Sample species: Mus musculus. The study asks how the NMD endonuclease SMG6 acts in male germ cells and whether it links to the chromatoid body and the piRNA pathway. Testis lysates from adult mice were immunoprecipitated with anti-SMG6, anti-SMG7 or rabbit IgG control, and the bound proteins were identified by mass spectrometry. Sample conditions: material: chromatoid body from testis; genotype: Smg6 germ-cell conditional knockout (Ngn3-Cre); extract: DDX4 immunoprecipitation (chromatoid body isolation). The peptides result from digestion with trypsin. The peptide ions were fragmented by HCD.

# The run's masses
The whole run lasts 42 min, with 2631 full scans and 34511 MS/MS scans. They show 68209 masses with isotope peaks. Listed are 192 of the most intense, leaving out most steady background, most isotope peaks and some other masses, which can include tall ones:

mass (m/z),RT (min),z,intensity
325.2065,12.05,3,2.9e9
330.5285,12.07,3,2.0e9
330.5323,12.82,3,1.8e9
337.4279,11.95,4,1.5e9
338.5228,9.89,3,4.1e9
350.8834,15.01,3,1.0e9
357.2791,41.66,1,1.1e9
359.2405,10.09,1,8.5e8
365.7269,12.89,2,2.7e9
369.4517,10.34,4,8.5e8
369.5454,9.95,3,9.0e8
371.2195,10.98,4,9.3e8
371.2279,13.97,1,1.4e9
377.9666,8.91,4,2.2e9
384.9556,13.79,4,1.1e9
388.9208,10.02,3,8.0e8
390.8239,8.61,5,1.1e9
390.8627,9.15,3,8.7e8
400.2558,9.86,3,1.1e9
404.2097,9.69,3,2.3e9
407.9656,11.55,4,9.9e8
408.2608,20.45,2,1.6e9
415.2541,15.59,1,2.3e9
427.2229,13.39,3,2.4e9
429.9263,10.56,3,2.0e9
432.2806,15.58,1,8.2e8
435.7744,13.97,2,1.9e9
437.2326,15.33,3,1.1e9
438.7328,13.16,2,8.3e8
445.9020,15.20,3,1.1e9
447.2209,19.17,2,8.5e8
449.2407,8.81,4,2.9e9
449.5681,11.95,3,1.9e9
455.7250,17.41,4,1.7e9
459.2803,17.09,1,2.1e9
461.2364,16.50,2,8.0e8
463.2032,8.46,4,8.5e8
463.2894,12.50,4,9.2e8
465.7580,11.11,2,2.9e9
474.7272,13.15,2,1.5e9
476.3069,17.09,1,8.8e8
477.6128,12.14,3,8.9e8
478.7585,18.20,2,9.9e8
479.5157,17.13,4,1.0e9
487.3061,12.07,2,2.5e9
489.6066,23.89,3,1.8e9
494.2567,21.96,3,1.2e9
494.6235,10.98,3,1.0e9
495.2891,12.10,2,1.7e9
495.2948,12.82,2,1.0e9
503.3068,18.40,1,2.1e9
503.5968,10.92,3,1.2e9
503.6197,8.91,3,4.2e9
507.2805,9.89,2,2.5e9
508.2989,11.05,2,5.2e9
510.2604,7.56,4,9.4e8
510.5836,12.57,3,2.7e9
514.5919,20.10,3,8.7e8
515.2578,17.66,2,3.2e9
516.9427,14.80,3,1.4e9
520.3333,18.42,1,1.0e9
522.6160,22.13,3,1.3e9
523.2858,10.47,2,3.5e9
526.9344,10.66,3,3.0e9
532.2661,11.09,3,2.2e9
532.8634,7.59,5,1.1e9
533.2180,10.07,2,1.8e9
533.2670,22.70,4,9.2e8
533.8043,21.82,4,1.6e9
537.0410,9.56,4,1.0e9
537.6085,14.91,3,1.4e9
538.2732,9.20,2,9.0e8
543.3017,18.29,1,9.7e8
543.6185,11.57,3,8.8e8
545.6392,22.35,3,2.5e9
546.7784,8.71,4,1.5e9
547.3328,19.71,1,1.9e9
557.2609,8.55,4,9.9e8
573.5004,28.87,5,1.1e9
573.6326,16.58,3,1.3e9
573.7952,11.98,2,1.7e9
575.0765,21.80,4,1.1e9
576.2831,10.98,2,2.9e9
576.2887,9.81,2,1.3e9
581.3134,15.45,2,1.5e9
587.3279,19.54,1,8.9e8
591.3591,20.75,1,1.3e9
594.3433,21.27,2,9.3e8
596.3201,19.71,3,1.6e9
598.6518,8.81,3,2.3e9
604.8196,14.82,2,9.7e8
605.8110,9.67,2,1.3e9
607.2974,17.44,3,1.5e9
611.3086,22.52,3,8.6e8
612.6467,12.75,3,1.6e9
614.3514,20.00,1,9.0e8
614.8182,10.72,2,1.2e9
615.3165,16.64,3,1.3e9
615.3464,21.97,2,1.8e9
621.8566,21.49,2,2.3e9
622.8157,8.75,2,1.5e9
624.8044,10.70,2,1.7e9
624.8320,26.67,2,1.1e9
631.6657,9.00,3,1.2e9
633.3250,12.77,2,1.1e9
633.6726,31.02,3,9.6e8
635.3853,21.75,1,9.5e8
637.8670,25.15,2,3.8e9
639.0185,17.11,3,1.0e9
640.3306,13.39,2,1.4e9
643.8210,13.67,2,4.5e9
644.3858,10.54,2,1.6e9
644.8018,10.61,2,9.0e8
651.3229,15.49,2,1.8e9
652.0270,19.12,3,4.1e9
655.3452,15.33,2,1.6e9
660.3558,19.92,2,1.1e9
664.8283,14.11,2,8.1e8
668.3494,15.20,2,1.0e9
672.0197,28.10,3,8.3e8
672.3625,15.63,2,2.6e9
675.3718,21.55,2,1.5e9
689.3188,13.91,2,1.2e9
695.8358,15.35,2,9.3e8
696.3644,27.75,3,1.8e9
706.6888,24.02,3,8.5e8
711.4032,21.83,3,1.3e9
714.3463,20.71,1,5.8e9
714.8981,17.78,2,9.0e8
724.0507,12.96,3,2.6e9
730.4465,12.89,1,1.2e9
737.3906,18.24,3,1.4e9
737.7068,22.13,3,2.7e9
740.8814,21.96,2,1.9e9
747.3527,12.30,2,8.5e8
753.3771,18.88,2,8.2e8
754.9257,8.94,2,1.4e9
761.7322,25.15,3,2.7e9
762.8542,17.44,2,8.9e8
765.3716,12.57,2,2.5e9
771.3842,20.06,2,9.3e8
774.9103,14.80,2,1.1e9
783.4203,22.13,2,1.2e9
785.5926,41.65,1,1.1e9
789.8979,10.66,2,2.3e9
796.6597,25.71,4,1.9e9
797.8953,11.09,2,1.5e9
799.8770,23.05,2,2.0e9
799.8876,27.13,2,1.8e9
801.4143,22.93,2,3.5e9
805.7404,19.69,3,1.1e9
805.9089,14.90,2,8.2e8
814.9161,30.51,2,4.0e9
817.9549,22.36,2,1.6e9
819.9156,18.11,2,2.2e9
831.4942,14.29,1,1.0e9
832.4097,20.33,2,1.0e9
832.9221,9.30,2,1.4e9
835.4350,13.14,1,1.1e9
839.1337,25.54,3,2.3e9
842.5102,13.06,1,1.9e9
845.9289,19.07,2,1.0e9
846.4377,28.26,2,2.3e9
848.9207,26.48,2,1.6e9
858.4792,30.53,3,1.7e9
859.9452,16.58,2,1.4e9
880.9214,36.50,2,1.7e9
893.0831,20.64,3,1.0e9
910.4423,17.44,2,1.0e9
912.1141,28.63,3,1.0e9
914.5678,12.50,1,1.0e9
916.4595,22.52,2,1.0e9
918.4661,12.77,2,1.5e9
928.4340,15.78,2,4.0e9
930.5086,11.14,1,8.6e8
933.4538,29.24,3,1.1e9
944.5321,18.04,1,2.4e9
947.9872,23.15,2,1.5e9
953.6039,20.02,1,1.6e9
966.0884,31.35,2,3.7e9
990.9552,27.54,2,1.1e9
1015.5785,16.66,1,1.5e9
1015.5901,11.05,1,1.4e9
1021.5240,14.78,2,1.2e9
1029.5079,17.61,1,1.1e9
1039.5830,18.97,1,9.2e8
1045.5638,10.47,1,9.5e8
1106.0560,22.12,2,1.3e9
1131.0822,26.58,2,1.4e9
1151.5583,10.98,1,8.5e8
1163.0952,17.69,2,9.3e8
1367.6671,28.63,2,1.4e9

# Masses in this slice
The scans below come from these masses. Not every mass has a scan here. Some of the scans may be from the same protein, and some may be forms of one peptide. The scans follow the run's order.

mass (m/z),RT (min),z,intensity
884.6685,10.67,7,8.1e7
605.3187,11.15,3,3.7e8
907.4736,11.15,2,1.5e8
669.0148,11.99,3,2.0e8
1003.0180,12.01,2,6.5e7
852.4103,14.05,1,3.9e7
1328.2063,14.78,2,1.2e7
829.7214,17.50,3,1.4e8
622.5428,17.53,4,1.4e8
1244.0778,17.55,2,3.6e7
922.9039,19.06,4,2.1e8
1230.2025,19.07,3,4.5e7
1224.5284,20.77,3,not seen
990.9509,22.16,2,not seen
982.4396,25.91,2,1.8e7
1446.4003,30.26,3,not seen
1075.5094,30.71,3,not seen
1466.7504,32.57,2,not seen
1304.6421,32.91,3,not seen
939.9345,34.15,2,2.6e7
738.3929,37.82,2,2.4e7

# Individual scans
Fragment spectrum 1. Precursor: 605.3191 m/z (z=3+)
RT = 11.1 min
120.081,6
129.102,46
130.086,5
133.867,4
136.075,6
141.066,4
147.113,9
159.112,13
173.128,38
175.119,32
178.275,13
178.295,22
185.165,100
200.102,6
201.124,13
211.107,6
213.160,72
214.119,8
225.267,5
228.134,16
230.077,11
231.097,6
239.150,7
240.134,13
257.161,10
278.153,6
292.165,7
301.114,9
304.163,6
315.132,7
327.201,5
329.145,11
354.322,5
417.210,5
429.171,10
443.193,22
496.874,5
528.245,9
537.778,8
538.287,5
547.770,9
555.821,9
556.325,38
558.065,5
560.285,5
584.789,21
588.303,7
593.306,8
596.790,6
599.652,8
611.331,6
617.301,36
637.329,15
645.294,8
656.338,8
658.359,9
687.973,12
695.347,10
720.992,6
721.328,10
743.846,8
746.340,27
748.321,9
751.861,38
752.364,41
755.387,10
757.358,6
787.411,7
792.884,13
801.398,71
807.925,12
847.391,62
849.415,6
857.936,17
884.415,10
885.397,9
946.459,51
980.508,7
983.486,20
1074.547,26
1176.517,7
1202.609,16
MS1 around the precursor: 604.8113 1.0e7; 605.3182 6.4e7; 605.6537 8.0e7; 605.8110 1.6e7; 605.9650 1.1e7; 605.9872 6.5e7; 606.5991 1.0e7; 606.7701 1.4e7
Interpretation: VLVNDAQKVTEGQQER (prob. 99%)
Ion assignments: internal-VT-CO 173.128, y1 175.119, a2 185.165, internal-AQ 200.102, internal-VT 201.124, b2 213.160, internal-VN 214.119, internal-ND 230.077, internal-TE 231.097, internal-QK 257.161, internal-NDA 301.114, y2 304.163, internal-DAQ 315.132, internal-LVN 327.201, internal-VND 329.145, internal-NDAQ 429.171, y9++ 537.778, y4 560.285, y5 617.301, y11++ 637.329, y6 746.340, y13++ 751.861, y13++ isotope 752.364, y14-NH3++ 792.884, y14++ 801.398, y7 847.391, y15-NH3++ 849.415, y15++ 857.936, y8 946.459, y9 1074.547, y10 1202.609

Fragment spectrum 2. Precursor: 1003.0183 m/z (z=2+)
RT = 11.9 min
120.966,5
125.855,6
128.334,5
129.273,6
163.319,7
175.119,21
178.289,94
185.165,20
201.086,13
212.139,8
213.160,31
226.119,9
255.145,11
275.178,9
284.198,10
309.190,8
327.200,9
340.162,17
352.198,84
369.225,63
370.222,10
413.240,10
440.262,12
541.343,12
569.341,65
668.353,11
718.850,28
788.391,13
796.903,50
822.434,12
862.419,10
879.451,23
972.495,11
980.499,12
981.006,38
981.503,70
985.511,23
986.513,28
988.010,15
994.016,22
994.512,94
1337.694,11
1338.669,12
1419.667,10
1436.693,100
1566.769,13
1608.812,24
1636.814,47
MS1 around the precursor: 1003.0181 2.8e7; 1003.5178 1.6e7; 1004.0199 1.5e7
Interpretation: IVAERPGTNSTGPGPMAPPR (prob. 99%)
Ion assignments: y1 175.119, a2 185.165, internal-AE 201.086, b2 213.160, y2-NH3 255.145, b3 284.198, y3-NH3 352.198, y3 369.225, b4 413.240, y4 440.262, a5 541.343, b5 569.341, y6 668.353, y15++ 718.850, y16-NH3++ 788.391, y16++ 796.903, y8 822.434, y9-NH3 862.419, y9 879.451, y10 980.499, precursor-H2O++ 994.016, precursor-NH3++ 994.512, y15-NH3 1419.667, y15 1436.693, a17 1608.812, b17 1636.814

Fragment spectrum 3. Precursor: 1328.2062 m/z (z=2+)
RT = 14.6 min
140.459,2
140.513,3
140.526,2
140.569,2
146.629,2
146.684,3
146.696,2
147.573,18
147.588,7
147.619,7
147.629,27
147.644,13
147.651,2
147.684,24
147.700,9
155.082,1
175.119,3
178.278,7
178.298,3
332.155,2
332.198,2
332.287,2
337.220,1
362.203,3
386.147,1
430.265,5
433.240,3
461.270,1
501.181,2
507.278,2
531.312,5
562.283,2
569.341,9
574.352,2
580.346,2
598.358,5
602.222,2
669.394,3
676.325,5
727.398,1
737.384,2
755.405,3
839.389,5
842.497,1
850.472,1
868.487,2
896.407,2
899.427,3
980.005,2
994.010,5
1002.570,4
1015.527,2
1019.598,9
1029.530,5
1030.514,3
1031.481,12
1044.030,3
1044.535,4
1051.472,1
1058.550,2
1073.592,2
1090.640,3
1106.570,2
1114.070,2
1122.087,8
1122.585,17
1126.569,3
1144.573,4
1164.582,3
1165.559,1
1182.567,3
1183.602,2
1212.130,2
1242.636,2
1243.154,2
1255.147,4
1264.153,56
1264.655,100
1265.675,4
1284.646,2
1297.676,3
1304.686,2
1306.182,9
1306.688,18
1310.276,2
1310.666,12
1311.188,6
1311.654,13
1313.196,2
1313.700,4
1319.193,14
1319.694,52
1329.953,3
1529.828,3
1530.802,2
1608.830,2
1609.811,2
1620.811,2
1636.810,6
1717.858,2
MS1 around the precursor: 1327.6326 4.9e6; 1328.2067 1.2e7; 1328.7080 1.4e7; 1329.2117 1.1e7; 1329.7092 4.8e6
Relative to scan 2, the neutral mass is about 650.38 Da heavier. Shared peaks include scan 2's b5 and b17. Shifted by that mass, divided by the ion's charge: that scan's y3 to 1019.598 (y10 here), y4 to 1090.640 (y11 here), y9 to 1529.828 (y16 here), y15++ to 1044.030 (y22++ here), y16++ to 1122.087 (y23++ here).
Interpretation: IVAERPGTNSTGPGPMAPPRAPGPLSK (prob. 90%)
Ion assignments: b5 569.341, y6-H2O 580.346, y6 598.358, y7 669.394, b20++ 994.010, y10-NH3 1002.570, y10 1019.598, b21++ 1029.530, y22++ 1044.030, y22++ isotope 1044.535, y11 1090.640, b23++ 1106.570, y23++ 1122.087, y23++ isotope 1122.585, b11 1126.569, b12 1183.602, b26++ 1255.147, precursor-H2O++ 1319.193, precursor-NH3++ 1319.694, y16 1529.828, b17 1636.810

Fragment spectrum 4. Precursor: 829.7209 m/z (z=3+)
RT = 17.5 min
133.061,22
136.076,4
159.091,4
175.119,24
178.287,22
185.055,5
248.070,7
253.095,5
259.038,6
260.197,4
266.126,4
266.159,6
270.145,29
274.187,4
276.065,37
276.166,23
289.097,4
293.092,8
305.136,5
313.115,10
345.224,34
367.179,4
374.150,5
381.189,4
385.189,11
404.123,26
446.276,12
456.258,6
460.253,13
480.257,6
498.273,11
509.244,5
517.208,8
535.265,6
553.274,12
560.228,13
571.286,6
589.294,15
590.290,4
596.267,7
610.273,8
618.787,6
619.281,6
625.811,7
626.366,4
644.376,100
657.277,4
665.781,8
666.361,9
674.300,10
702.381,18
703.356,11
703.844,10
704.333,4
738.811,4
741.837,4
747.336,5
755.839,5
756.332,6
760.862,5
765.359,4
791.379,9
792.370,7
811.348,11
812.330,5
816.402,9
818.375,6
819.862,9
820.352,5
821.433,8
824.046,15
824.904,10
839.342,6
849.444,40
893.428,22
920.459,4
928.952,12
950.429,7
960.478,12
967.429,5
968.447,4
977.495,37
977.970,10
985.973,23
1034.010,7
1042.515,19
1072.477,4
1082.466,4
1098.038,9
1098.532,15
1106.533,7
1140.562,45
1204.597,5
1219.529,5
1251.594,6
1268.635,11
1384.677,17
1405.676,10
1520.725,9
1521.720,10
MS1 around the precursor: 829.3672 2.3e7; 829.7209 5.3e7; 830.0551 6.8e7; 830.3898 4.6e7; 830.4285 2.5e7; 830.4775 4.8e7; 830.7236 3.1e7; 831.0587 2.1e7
Interpretation: DC(cam)QLNAHKDHQYQFLEDAVR (prob. 99%)
Ion assignments: Y immonium 136.076, y1 175.119, a2 248.070, internal-DH 253.095, internal-HQ 266.126, internal-HK 266.159, y2 274.187, b2 276.065, internal-C(cam)Q 289.097, y3 345.224, internal-HKD 381.189, b3 404.123, y4 460.253, y8-H2O++ 480.257, internal-KDHQ 509.244, b4 517.208, y5-H2O 571.286, y5 589.294, b10++ 610.273, y10-H2O++ 625.811, b11-NH3++ 665.781, b11++ 674.300, y6 702.381, y11++ 703.356, b12++ 755.839, y12++ 760.862, y19+++ 791.379, b13-NH3++ 811.348, y13-NH3++ 816.402, b13++ 819.862, precursor-NH3+++ 824.046, y13++ 824.904, b7 839.342, y7 849.444, y14++ 893.428, y15-NH3++ 920.459, y15++ 928.952, b8-NH3 950.429, y8-NH3 960.478, b8 967.429, y8 977.495, y16++ 985.973, y17-NH3++ 1034.010, y17++ 1042.515, b9 1082.466, y18-NH3++ 1098.038, y18-NH3++ isotope 1098.532, y18++ 1106.533, y9 1140.562, b10 1219.529, y10-NH3 1251.594, y10 1268.635, y11 1405.676, y12 1520.725, y12 isotope 1521.720

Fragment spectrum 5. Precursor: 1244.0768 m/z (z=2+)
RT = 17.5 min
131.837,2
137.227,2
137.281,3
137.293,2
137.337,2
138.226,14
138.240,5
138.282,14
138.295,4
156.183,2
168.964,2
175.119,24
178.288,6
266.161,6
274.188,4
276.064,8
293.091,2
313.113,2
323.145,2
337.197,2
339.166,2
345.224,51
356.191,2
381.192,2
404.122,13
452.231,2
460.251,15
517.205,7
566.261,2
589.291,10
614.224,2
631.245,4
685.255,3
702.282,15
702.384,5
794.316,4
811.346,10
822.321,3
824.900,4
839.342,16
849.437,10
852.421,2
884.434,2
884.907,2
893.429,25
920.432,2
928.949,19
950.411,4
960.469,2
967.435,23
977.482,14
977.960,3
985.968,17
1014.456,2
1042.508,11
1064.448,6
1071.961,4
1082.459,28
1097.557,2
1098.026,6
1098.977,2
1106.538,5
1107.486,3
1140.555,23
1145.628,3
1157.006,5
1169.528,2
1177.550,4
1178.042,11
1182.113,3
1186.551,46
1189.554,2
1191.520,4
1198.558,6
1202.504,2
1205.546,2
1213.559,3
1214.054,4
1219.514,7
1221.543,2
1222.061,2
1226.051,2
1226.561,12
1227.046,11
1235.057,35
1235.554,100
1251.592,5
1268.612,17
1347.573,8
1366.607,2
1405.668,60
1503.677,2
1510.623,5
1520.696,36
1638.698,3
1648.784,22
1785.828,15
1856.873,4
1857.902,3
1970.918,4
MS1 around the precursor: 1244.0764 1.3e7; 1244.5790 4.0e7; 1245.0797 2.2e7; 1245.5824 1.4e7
Same neutral mass as scan 4, in a different charge state and at about the same time. The peaks in common include scan 4's y11, y12, y13++, y14++, y15++, y16++, y17++ and y18++.
Interpretation: DC(cam)QLNAHKDHQYQFLEDAVR (prob. 99%)
Ion assignments: y1 175.119, internal-HK 266.161, y2 274.188, b2 276.064, internal-NAH 323.145, internal-AHK 337.197, y3 345.224, internal-QLN 356.191, b3 404.122, y4 460.251, b4 517.205, y5 589.291, b5-NH3 614.224, b5 631.245, b6-NH3 685.255, b6 702.282, y6 702.384, b13-NH3++ 811.346, b7-NH3 822.321, y13++ 824.900, b7 839.342, y7 849.437, y14-H2O++ 884.434, y14-NH3++ 884.907, y14++ 893.429, y15-NH3++ 920.432, y15++ 928.949, b8-NH3 950.411, y8-NH3 960.469, b8 967.435, y8 977.482, y16++ 985.968, b16++ 1014.456, y17++ 1042.508, b9-H2O 1064.448, b17++ 1071.961, b9 1082.459, y18-NH3++ 1098.026, b18-NH3++ 1098.977, y18++ 1106.538, b18++ 1107.486, y9 1140.555, b19++ 1157.006, y19-H2O++ 1177.550, y19-NH3++ 1178.042, y19++ 1186.551, a10 1191.520, b10-NH3 1202.504, b10 1219.514, precursor-H2O++ 1235.057, precursor-NH3++ 1235.554, y10-NH3 1251.592, y10 1268.612, b11 1347.573, y11 1405.668, y12-NH3 1503.677, b12 1510.623, y12 1520.696, b13 1638.698, y13 1648.784, y14 1785.828, y15 1856.873, y16 1970.918

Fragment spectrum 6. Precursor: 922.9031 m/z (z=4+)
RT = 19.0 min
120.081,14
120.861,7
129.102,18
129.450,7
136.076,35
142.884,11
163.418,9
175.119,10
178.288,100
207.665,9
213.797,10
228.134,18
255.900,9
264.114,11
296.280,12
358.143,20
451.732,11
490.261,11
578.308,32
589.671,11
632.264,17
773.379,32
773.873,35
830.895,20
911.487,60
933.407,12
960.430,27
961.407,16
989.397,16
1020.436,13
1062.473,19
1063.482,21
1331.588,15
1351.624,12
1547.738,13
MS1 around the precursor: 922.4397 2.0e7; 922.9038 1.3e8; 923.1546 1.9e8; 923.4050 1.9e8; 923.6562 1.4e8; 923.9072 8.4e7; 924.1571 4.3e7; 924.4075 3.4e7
Interpretation: QGSGSSQPMEVQEGYGFGSDDPYSSAEPHVSGMKR (prob. 90%)
Ion assignments: F immonium 120.081, Y immonium 136.076, y1 175.119, internal-VQ 228.134, internal-PME 358.143, y5 578.308, b7 632.264, y14++ 773.379, y15++ 830.895, y8 911.487, y18++ 960.430, a10 961.407, b10 989.397, y20++ 1062.473

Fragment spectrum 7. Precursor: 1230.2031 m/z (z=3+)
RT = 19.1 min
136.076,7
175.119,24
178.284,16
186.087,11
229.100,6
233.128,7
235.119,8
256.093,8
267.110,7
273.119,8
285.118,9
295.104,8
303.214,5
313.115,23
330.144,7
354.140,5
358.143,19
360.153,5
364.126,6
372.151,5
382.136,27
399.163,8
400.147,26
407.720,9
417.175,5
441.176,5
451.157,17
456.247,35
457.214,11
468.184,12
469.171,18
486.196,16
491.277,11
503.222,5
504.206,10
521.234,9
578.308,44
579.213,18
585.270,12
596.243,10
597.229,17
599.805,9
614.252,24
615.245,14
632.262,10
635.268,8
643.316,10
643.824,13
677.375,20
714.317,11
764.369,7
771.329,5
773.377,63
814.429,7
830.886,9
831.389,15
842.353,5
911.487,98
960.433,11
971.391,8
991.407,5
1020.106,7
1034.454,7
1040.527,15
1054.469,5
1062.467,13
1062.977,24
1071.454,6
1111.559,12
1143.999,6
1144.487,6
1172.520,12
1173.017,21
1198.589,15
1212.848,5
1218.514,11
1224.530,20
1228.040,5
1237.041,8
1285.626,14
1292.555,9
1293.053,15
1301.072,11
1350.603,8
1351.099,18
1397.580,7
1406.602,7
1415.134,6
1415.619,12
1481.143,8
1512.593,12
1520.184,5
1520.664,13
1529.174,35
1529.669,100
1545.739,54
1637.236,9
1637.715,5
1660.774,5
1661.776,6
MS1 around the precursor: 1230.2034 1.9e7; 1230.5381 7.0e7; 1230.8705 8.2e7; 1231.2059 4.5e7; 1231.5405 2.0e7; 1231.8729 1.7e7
The same neutral mass as scan 6, in a different charge state and at about the same time. The peaks in common include scan 6's b7, y1, y5, y8, y14++, y15++, y18++ and y20++.
Interpretation: QGSGSSQPMEVQEGYGFGSDDPYSSAEPHVSGMKR (prob. 99%)
Ion assignments: Y immonium 136.076, y1 175.119, b2 186.087, internal-PM 229.100, internal-PH 235.119, b3-NH3 256.093, b3 273.119, y2 303.214, b4-NH3 313.115, b4 330.144, internal-PME 358.143, internal-GSSQ 360.153, b5-H2O 399.163, b5-NH3 400.147, y7++ 407.720, b5 417.175, y8++ 456.247, internal-PMEV 457.214, b6-H2O 486.196, y4 491.277, b6 504.206, y5 578.308, internal-PMEVQ 585.270, y11++ 599.805, b7-H2O 614.252, b7-NH3 615.245, b7 632.262, internal-PYSSAE 635.268, y12++ 643.316, y12++ isotope 643.824, y6 677.375, internal-PMEVQE 714.317, y14-H2O++ 764.369, y14++ 773.377, y7 814.429, y15++ 830.886, y15++ isotope 831.389, b9-H2O 842.353, y8 911.487, y18++ 960.433, b10-H2O 971.391, y9 1040.527, y20++ 1062.467, y20++ isotope 1062.977, b11-NH3 1071.454, y10 1111.559, y21++ 1143.999, y22++ 1172.520, y22++ isotope 1173.017, y11 1198.589, precursor-NH3+++ 1224.530, y23-H2O++ 1228.040, y23++ 1237.041, y12 1285.626, y24-NH3++ 1292.555, y24-NH3++ isotope 1293.053, y24++ 1301.072, y25++ 1350.603, y25++ isotope 1351.099, y26-NH3++ 1406.602, y26++ 1415.134, y28-H2O++ 1520.184, y28-NH3++ 1520.664, y28++ 1529.174, y28++ isotope 1529.669, y14 1545.739, y15 1660.774, y15 isotope 1661.776

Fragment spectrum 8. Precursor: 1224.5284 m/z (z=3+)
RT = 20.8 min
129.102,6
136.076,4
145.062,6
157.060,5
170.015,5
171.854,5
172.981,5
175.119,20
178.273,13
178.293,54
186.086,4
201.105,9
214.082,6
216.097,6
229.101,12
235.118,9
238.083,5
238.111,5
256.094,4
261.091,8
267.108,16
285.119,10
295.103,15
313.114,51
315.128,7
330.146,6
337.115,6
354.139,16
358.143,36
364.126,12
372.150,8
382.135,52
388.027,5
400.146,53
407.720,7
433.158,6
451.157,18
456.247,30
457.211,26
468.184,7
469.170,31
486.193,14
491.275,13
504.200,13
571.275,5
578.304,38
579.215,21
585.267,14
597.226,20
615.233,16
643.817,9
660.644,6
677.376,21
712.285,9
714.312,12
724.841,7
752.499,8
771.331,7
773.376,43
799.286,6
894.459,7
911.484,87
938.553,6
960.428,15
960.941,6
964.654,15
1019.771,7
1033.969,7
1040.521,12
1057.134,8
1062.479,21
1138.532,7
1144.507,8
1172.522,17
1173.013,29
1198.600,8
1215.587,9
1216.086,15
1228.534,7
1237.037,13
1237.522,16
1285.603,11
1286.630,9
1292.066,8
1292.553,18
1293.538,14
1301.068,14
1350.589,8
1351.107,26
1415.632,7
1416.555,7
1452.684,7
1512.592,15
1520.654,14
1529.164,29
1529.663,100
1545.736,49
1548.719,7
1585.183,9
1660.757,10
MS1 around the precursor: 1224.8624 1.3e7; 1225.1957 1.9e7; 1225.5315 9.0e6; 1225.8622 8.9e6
Compared with scan 6, this peptide measures about 17.02 Da lighter. The peaks in common include scan 6's y1, y5, y8, y14++, y18++ and y20++. Moved by the same mass: scan 6's b7 to 615.233.
Interpretation: (pyro)-QGSGSSQPMEVQEGYGFGSDDPYSSAEPHVSGMKR (prob. 99%)
Ion assignments: Y immonium 136.076, internal-GS 145.062, y1 175.119, internal-PM-CO 201.105, internal-SQ 216.097, internal-PM 229.101, internal-PH 235.118, b3-H2O 238.083, b3 256.094, internal-ME 261.091, a4 285.119, b4-H2O 295.103, b4 313.114, internal-QEG 315.128, internal-PME 358.143, a5 372.150, b5-H2O 382.135, b5 400.146, y7++ 407.720, y8++ 456.247, internal-PMEV 457.211, b6-H2O 469.170, y4 491.275, y5 578.304, internal-PMEVQ 585.267, b7-H2O 597.226, b7 615.233, y6 677.376, b8 712.285, internal-PMEVQE 714.312, y13++ 724.841, y14++ 773.376, y8-NH3 894.459, y8 911.484, y18++ 960.428, y19++ 1033.969, y9 1040.521, y20++ 1062.479, y22++ 1172.522, y22++ isotope 1173.013, y11 1198.600, y23-NH3++ 1228.534, y23++ 1237.037, y24-H2O++ 1292.066, y24-NH3++ 1292.553, y24++ 1301.068, y25++ 1350.589, y28-NH3++ 1520.654, y28++ 1529.164, y28++ isotope 1529.663, y14 1545.736, y15 1660.757

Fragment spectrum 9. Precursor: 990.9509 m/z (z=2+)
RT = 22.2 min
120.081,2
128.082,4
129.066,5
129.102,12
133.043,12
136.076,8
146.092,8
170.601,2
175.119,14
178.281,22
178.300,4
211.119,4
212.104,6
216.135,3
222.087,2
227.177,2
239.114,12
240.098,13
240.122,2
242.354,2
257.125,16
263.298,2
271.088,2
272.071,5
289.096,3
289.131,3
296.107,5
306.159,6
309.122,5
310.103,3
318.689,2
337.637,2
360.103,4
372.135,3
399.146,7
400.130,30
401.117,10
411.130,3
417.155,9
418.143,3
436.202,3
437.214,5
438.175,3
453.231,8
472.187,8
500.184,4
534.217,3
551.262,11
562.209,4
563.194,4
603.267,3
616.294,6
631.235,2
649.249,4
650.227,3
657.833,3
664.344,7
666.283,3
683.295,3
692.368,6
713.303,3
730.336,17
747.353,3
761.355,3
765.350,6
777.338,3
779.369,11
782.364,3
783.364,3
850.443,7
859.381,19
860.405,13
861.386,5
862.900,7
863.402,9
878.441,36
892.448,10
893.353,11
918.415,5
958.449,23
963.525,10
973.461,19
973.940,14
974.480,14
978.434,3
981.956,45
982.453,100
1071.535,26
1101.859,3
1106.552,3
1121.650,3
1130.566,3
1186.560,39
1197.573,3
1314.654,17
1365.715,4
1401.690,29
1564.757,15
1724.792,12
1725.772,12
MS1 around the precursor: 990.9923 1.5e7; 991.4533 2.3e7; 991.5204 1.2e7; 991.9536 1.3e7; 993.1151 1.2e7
Interpretation: QQC(cam)YSKDIVENYFMR (prob. 99%)
Ion assignments: F immonium 120.081, C(cam) immonium 133.043, Y immonium 136.076, y1 175.119, internal-SK 216.135, b2-H2O 239.114, b2-NH3 240.098, b2 257.125, internal-QC(cam) 289.096, y2-NH3 289.131, y2 306.159, b3-H2O 399.146, b3-NH3 400.130, b3 417.155, y3-NH3 436.202, y3 453.231, b4-H2O 562.209, b4-NH3 563.194, y4 616.294, b5-H2O 649.249, b5-NH3 650.227, y10++ 657.833, y5-NH3 713.303, y5 730.336, b6-H2O 777.338, y6 859.381, y13++ 862.900, y13++ isotope 863.402, b7-NH3 893.353, y14-NH3++ 918.415, y7 958.449, precursor-H2O++ 981.956, precursor-NH3++ 982.453, y8 1071.535, y9 1186.560, y10 1314.654, y11 1401.690, y12 1564.757, y13 1724.792

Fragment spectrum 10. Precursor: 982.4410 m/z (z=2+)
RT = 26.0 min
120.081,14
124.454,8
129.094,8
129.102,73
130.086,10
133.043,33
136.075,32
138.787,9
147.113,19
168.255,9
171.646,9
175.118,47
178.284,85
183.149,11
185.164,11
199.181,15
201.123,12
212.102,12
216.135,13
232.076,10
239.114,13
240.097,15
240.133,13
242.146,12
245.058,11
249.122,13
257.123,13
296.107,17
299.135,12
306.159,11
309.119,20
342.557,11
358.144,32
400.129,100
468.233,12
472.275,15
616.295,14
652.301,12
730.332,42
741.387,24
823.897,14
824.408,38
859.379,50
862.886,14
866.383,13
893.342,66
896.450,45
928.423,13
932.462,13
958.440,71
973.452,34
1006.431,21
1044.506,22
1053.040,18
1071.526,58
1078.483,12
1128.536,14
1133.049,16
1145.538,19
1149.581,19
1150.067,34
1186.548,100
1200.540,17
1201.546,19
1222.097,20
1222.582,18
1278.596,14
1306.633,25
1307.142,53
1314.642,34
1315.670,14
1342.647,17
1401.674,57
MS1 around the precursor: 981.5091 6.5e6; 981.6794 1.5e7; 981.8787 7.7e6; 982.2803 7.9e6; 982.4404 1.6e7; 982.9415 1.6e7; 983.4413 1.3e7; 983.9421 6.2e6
Against scan 9, this peptide measures about 17.02 Da lighter. The peaks in common include that scan's y5, y6, y7, y8, y9, y10, y11 and y13++. Shifted by that mass: scan 9's b3 to 400.129.
Interpretation: (pyro)-QQC(cam)YSKDIVENYFMR (prob. 99%)
Ion assignments: F immonium 120.081, C(cam) immonium 133.043, Y immonium 136.075, y1 175.118, a2 212.102, internal-SK 216.135, b2 240.097, y2 306.159, b3 400.129, y4 616.295, y5 730.332, y6 859.379, y13++ 862.886, b7 893.342, y7 958.440, b8 1006.431, y8 1071.526, y9 1186.548, y10 1314.642, y11 1401.674

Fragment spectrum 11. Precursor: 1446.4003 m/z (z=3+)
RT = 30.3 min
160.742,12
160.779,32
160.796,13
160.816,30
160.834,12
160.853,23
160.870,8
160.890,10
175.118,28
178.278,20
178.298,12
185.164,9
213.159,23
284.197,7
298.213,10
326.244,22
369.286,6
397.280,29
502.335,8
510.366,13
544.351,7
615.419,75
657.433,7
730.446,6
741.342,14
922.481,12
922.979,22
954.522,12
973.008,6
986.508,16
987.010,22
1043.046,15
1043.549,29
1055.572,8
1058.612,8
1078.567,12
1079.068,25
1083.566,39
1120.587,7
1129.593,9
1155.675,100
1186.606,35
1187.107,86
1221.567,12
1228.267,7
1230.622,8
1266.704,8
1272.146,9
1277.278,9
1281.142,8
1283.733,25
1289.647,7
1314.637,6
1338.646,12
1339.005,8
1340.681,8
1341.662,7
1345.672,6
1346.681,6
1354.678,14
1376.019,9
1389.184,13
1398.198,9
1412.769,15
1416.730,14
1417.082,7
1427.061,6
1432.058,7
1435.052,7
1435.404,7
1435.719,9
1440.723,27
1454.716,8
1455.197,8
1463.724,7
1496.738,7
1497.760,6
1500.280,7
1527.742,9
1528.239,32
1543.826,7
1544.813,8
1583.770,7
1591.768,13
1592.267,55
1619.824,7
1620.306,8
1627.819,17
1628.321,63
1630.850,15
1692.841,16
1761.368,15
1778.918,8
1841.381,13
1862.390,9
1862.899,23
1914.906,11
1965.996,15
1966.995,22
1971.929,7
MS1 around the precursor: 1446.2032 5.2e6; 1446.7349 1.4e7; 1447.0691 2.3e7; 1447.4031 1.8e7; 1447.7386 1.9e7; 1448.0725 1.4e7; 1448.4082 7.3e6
Interpretation: VLLALFC(cam)HEPC(cam)RPLHQLATDSTFSMEQPGGTLDLTLIR (prob. 99%)
Ion assignments: y1 175.118, a2 185.164, b2 213.159, internal-LLA 298.213, b3 326.244, a4 369.286, b4 397.280, y4 502.335, b5 510.366, y5 615.419, b6 657.433, y6 730.446, b15++ 922.481, b15++ isotope 922.979, b8 954.522, b16++ 986.508, b16++ isotope 987.010, b17++ 1043.046, b17++ isotope 1043.549, a9 1055.572, y10 1058.612, b18++ 1078.567, b18++ isotope 1079.068, b9 1083.566, b19-NH3++ 1120.587, y11 1155.675, b20++ 1186.606, b20++ isotope 1187.107, y12-NH3 1266.704, y12 1283.733, b23-NH3++ 1345.672, b24-NH3++ 1389.184, y13 1412.769, precursor-NH3+++ 1440.723, b25-NH3++ 1454.716, b12 1496.738, b26++ 1527.742, y14 1543.826, b27++ 1591.768, y29++ 1627.819, y29++ isotope 1628.321, y15 1630.850, y18 1965.996, y18 isotope 1966.995

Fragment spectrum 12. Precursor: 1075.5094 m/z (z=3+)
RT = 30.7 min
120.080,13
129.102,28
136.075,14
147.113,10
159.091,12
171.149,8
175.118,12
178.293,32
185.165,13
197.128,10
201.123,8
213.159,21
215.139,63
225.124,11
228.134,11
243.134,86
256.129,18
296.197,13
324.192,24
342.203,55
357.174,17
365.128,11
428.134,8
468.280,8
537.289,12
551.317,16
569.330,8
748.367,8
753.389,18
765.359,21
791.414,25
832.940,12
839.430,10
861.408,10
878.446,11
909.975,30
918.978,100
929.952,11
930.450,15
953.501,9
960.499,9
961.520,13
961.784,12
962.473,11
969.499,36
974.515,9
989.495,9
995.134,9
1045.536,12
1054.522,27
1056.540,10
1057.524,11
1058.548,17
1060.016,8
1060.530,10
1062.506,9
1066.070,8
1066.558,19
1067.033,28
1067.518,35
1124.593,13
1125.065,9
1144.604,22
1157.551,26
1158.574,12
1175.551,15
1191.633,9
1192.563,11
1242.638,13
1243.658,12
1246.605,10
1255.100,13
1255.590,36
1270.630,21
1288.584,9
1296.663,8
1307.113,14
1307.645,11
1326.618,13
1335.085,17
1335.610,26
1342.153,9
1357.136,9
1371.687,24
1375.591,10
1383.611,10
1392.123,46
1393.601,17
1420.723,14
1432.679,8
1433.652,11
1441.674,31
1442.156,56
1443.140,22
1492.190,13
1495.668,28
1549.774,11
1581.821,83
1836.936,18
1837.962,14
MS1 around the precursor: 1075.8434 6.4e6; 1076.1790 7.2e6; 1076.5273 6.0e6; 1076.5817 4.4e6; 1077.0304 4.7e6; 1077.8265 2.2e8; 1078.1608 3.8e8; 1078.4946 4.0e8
Interpretation: ELVVNC(cam)C(cam)TEFIHLISSEANEIC(cam)NKSEK via the M+1 peak (prob. 99%)
Ion assignments: F immonium 120.080, y1-H2O 129.102, y1 147.113, a2 215.139, b2-H2O 225.124, b2 243.134, b3-H2O 324.192, b3 342.203, y6 765.359, y7 878.446, y16++ 929.952, y16++ isotope 930.450, y18++ 1060.016, y10-NH3 1175.551, y10 1192.563, y21++ 1255.100, y22++ 1335.085, y23-NH3++ 1383.611, y23++ 1392.123, y24++ 1441.674, y13 1495.668

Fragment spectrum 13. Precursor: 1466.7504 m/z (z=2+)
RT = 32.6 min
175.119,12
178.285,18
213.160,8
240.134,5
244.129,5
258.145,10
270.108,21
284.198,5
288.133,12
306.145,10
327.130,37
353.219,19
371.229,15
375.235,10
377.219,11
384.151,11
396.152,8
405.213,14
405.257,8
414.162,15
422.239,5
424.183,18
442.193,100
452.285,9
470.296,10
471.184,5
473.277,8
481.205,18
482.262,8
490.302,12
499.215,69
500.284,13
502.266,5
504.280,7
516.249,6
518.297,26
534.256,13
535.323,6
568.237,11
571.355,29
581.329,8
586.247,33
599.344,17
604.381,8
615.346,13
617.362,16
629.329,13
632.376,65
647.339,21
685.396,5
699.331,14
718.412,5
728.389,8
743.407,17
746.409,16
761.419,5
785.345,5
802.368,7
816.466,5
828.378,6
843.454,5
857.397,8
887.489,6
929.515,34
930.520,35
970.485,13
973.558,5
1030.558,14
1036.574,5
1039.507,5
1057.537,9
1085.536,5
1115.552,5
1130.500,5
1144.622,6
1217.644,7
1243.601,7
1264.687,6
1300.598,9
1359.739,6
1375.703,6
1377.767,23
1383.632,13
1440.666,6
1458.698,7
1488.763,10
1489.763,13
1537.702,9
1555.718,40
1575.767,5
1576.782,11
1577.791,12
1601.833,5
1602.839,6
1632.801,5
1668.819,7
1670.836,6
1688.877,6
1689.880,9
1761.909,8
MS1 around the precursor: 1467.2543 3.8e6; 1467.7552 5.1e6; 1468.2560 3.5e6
Interpretation: FSAVLVEPPPLNLPSAGLSSQELSGPGDGP (prob. 99%)
Ion assignments: internal-VL 213.160, internal-SAV-H2O 240.134, internal-SAV 258.145, y3-H2O 270.108, internal-AVL 284.198, b3-H2O 288.133, b3 306.145, y4-H2O 327.130, internal-SAVL 371.229, a4 377.219, b4 405.213, internal-PPLN 422.239, y5-H2O 424.183, y5 442.193, y6-H2O 481.205, a5 490.302, y6 499.215, b5-H2O 500.284, b5 518.297, internal-PPLNL 535.323, y7-H2O 568.237, y7 586.247, b6-H2O 599.344, b6 617.362, internal-PPPLNL 632.376, y8 699.331, a7 718.412, b7-H2O 728.389, b7 746.409, y9 828.378, b8 843.454, y12 1130.500, y13 1243.601, b12 1264.687, y14 1300.598, b13 1377.767, y16-H2O 1440.666, y17-H2O 1537.702, y17 1555.718, y18 1668.819

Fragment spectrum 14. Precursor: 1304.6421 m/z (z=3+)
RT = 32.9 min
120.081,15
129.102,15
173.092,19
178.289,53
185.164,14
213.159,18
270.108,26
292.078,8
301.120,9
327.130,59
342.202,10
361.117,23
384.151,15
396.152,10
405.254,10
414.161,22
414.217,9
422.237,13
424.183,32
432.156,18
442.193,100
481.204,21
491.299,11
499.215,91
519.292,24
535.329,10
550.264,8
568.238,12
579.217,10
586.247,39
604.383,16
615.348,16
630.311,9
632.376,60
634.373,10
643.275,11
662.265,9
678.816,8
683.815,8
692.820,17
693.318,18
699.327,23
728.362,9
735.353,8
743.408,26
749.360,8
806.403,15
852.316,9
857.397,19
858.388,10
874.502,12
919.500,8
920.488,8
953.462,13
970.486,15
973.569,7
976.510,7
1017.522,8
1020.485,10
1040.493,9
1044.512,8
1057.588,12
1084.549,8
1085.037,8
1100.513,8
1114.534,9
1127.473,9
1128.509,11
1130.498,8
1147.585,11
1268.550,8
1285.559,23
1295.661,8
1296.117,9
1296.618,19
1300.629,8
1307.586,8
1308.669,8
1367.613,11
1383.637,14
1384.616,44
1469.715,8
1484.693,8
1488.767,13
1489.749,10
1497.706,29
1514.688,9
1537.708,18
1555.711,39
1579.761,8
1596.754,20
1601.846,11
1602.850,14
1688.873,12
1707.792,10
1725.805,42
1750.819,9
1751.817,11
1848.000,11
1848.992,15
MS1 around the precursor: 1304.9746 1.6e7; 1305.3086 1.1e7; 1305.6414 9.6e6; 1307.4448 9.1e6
Relative to scan 13, the neutral mass is about 979.42 Da heavier. The peaks in common include scan 13's y5, y6, y7, y8, y12 and y17. Moved by the same mass: scan 13's b3 to 1285.559 (b12 here), b4 to 1384.616 (b13 here), b5 to 1497.706 (b14 here), b6 to 1596.754 (b15 here), b7 to 1725.805 (b16 here).
Interpretation: MNDAFGDTKFSAVLVEPPPLNLPSAGLSSQELSGPGDGP (prob. 90%)
Ion assignments: F immonium 120.081, y2 173.092, internal-VL-CO 185.164, internal-VL 213.159, y3-H2O 270.108, y4-H2O 327.130, internal-LVE 342.202, b3 361.117, internal-PPLN 422.237, y5-H2O 424.183, b4 432.156, y5 442.193, y6-H2O 481.204, y6 499.215, internal-PPPLN 519.292, y7-H2O 568.238, b5 579.217, y7 586.247, internal-PPPLNL 632.376, b12++ 643.275, b13-H2O++ 683.815, b13++ 692.820, b13++ isotope 693.318, y8 699.327, b14++ 749.360, b8 852.316, b10 1127.473, y12 1130.498, b12-NH3 1268.550, b12 1285.559, b13-NH3 1367.613, b13 1384.616, b29-H2O++ 1469.715, b14 1497.706, y17-H2O 1537.708, y17 1555.711, b15-NH3 1579.761, b15 1596.754, b16-H2O 1707.792, b16 1725.805
Probable co-eluting peptide: MC(cam)LAADVPLIESGTAGYLGQVTTIK, charge 2, m/z 1304.68; its peaks: b2 292.078, b6 662.265, b8 858.388, b10 1084.549, b12 1300.629, y18 1848.000

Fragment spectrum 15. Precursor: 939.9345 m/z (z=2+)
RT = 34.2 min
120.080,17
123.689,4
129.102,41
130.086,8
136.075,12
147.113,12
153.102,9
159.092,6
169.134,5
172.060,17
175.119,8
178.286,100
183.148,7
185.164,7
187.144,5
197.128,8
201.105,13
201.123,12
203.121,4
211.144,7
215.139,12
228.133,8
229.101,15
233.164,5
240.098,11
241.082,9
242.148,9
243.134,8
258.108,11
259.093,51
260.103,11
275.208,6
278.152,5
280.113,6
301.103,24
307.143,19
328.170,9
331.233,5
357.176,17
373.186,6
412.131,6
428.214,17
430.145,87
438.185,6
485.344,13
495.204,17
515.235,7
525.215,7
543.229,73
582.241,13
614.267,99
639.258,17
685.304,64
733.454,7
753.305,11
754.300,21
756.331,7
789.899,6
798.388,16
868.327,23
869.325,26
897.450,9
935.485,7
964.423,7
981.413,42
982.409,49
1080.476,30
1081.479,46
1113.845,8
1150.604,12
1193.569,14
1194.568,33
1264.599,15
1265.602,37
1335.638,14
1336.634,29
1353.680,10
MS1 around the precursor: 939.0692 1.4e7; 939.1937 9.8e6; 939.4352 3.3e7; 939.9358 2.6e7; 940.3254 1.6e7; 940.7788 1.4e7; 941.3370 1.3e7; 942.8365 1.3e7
Interpretation: no peptide assigned

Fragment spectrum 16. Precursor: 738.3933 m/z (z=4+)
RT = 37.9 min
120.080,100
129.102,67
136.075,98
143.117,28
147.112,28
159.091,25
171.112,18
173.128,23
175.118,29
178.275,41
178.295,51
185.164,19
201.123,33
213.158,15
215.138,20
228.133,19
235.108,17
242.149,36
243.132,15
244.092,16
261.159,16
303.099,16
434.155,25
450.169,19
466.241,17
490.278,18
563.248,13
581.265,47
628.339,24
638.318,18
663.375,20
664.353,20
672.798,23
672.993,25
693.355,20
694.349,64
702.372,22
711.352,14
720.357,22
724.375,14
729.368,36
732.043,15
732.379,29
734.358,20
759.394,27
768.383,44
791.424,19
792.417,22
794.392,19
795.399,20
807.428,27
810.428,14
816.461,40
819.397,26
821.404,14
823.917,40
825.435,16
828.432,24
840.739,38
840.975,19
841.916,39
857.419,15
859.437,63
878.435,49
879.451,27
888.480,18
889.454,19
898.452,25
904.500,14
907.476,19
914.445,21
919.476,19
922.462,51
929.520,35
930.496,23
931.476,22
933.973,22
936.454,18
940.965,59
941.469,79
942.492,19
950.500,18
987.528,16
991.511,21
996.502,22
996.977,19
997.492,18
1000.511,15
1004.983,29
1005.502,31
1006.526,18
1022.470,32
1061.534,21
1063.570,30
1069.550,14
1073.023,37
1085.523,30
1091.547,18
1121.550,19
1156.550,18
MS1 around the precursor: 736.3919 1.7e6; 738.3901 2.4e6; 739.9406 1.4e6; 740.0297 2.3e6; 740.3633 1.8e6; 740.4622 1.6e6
Interpretation: IQDALSTVLQYAEDVLSGKVSADNTVGR via the M+1 peak (prob. 90%)
Ion assignments: Y immonium 136.075, y1 175.118, b2 242.149, b6 628.339, b7-H2O 711.352, b7 729.368, y15++ 759.394, b8-H2O 810.428, y8 819.397, y16++ 823.917, b8 828.432, y17++ 859.437, y18++ 940.965, y18++ isotope 941.469, y19++ 1004.983, y20++ 1061.534

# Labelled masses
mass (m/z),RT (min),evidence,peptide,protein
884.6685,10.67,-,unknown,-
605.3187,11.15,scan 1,VLVNDAQKVTEGQQER,Trim28
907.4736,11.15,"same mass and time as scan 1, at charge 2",VLVNDAQKVTEGQQER,Trim28
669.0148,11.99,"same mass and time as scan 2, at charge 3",IVAERPGTNSTGPGPMAPPR,Trim28
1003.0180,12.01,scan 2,IVAERPGTNSTGPGPMAPPR,Trim28
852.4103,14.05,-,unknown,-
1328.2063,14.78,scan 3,IVAERPGTNSTGPGPMAPPRAPGPLSK,Trim28
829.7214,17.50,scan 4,DC(cam)QLNAHKDHQYQFLEDAVR,Trim28
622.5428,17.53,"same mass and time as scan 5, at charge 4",DC(cam)QLNAHKDHQYQFLEDAVR,Trim28
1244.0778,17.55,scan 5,DC(cam)QLNAHKDHQYQFLEDAVR,Trim28
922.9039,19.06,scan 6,QGSGSSQPMEVQEGYGFGSDDPYSSAEPHVSGMKR,Trim28
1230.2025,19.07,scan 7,QGSGSSQPMEVQEGYGFGSDDPYSSAEPHVSGMKR,Trim28
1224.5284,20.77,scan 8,(pyro)-QGSGSSQPMEVQEGYGFGSDDPYSSAEPHVSGMKR,Trim28
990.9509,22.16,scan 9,QQC(cam)YSKDIVENYFMR,Trim28
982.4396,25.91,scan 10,(pyro)-QQC(cam)YSKDIVENYFMR,Trim28
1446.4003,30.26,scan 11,VLLALFC(cam)HEPC(cam)RPLHQLATDSTFSMEQPGGTLDLTLIR,Trim28
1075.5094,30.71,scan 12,ELVVNC(cam)C(cam)TEFIHLISSEANEIC(cam)NKSEK via the M+1 peak,Dr1
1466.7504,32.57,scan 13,FSAVLVEPPPLNLPSAGLSSQELSGPGDGP,Trim28
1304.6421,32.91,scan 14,MNDAFGDTKFSAVLVEPPPLNLPSAGLSSQELSGPGDGP,Trim28
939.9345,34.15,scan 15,unknown,-
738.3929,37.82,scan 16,IQDALSTVLQYAEDVLSGKVSADNTVGR via the M+1 peak,Eif3f

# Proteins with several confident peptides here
- Scans 1, 2, 3, 4, 5, 6, 7, 8, 9, 10, 11, 13 and 14: 9 peptides of Transcription intermediary factor 1-beta (Trim28, Q62318). These scans cover residues 123-137, 232-251, 313-328, 409-470, 707-744 and 796-834 of its 834 residues.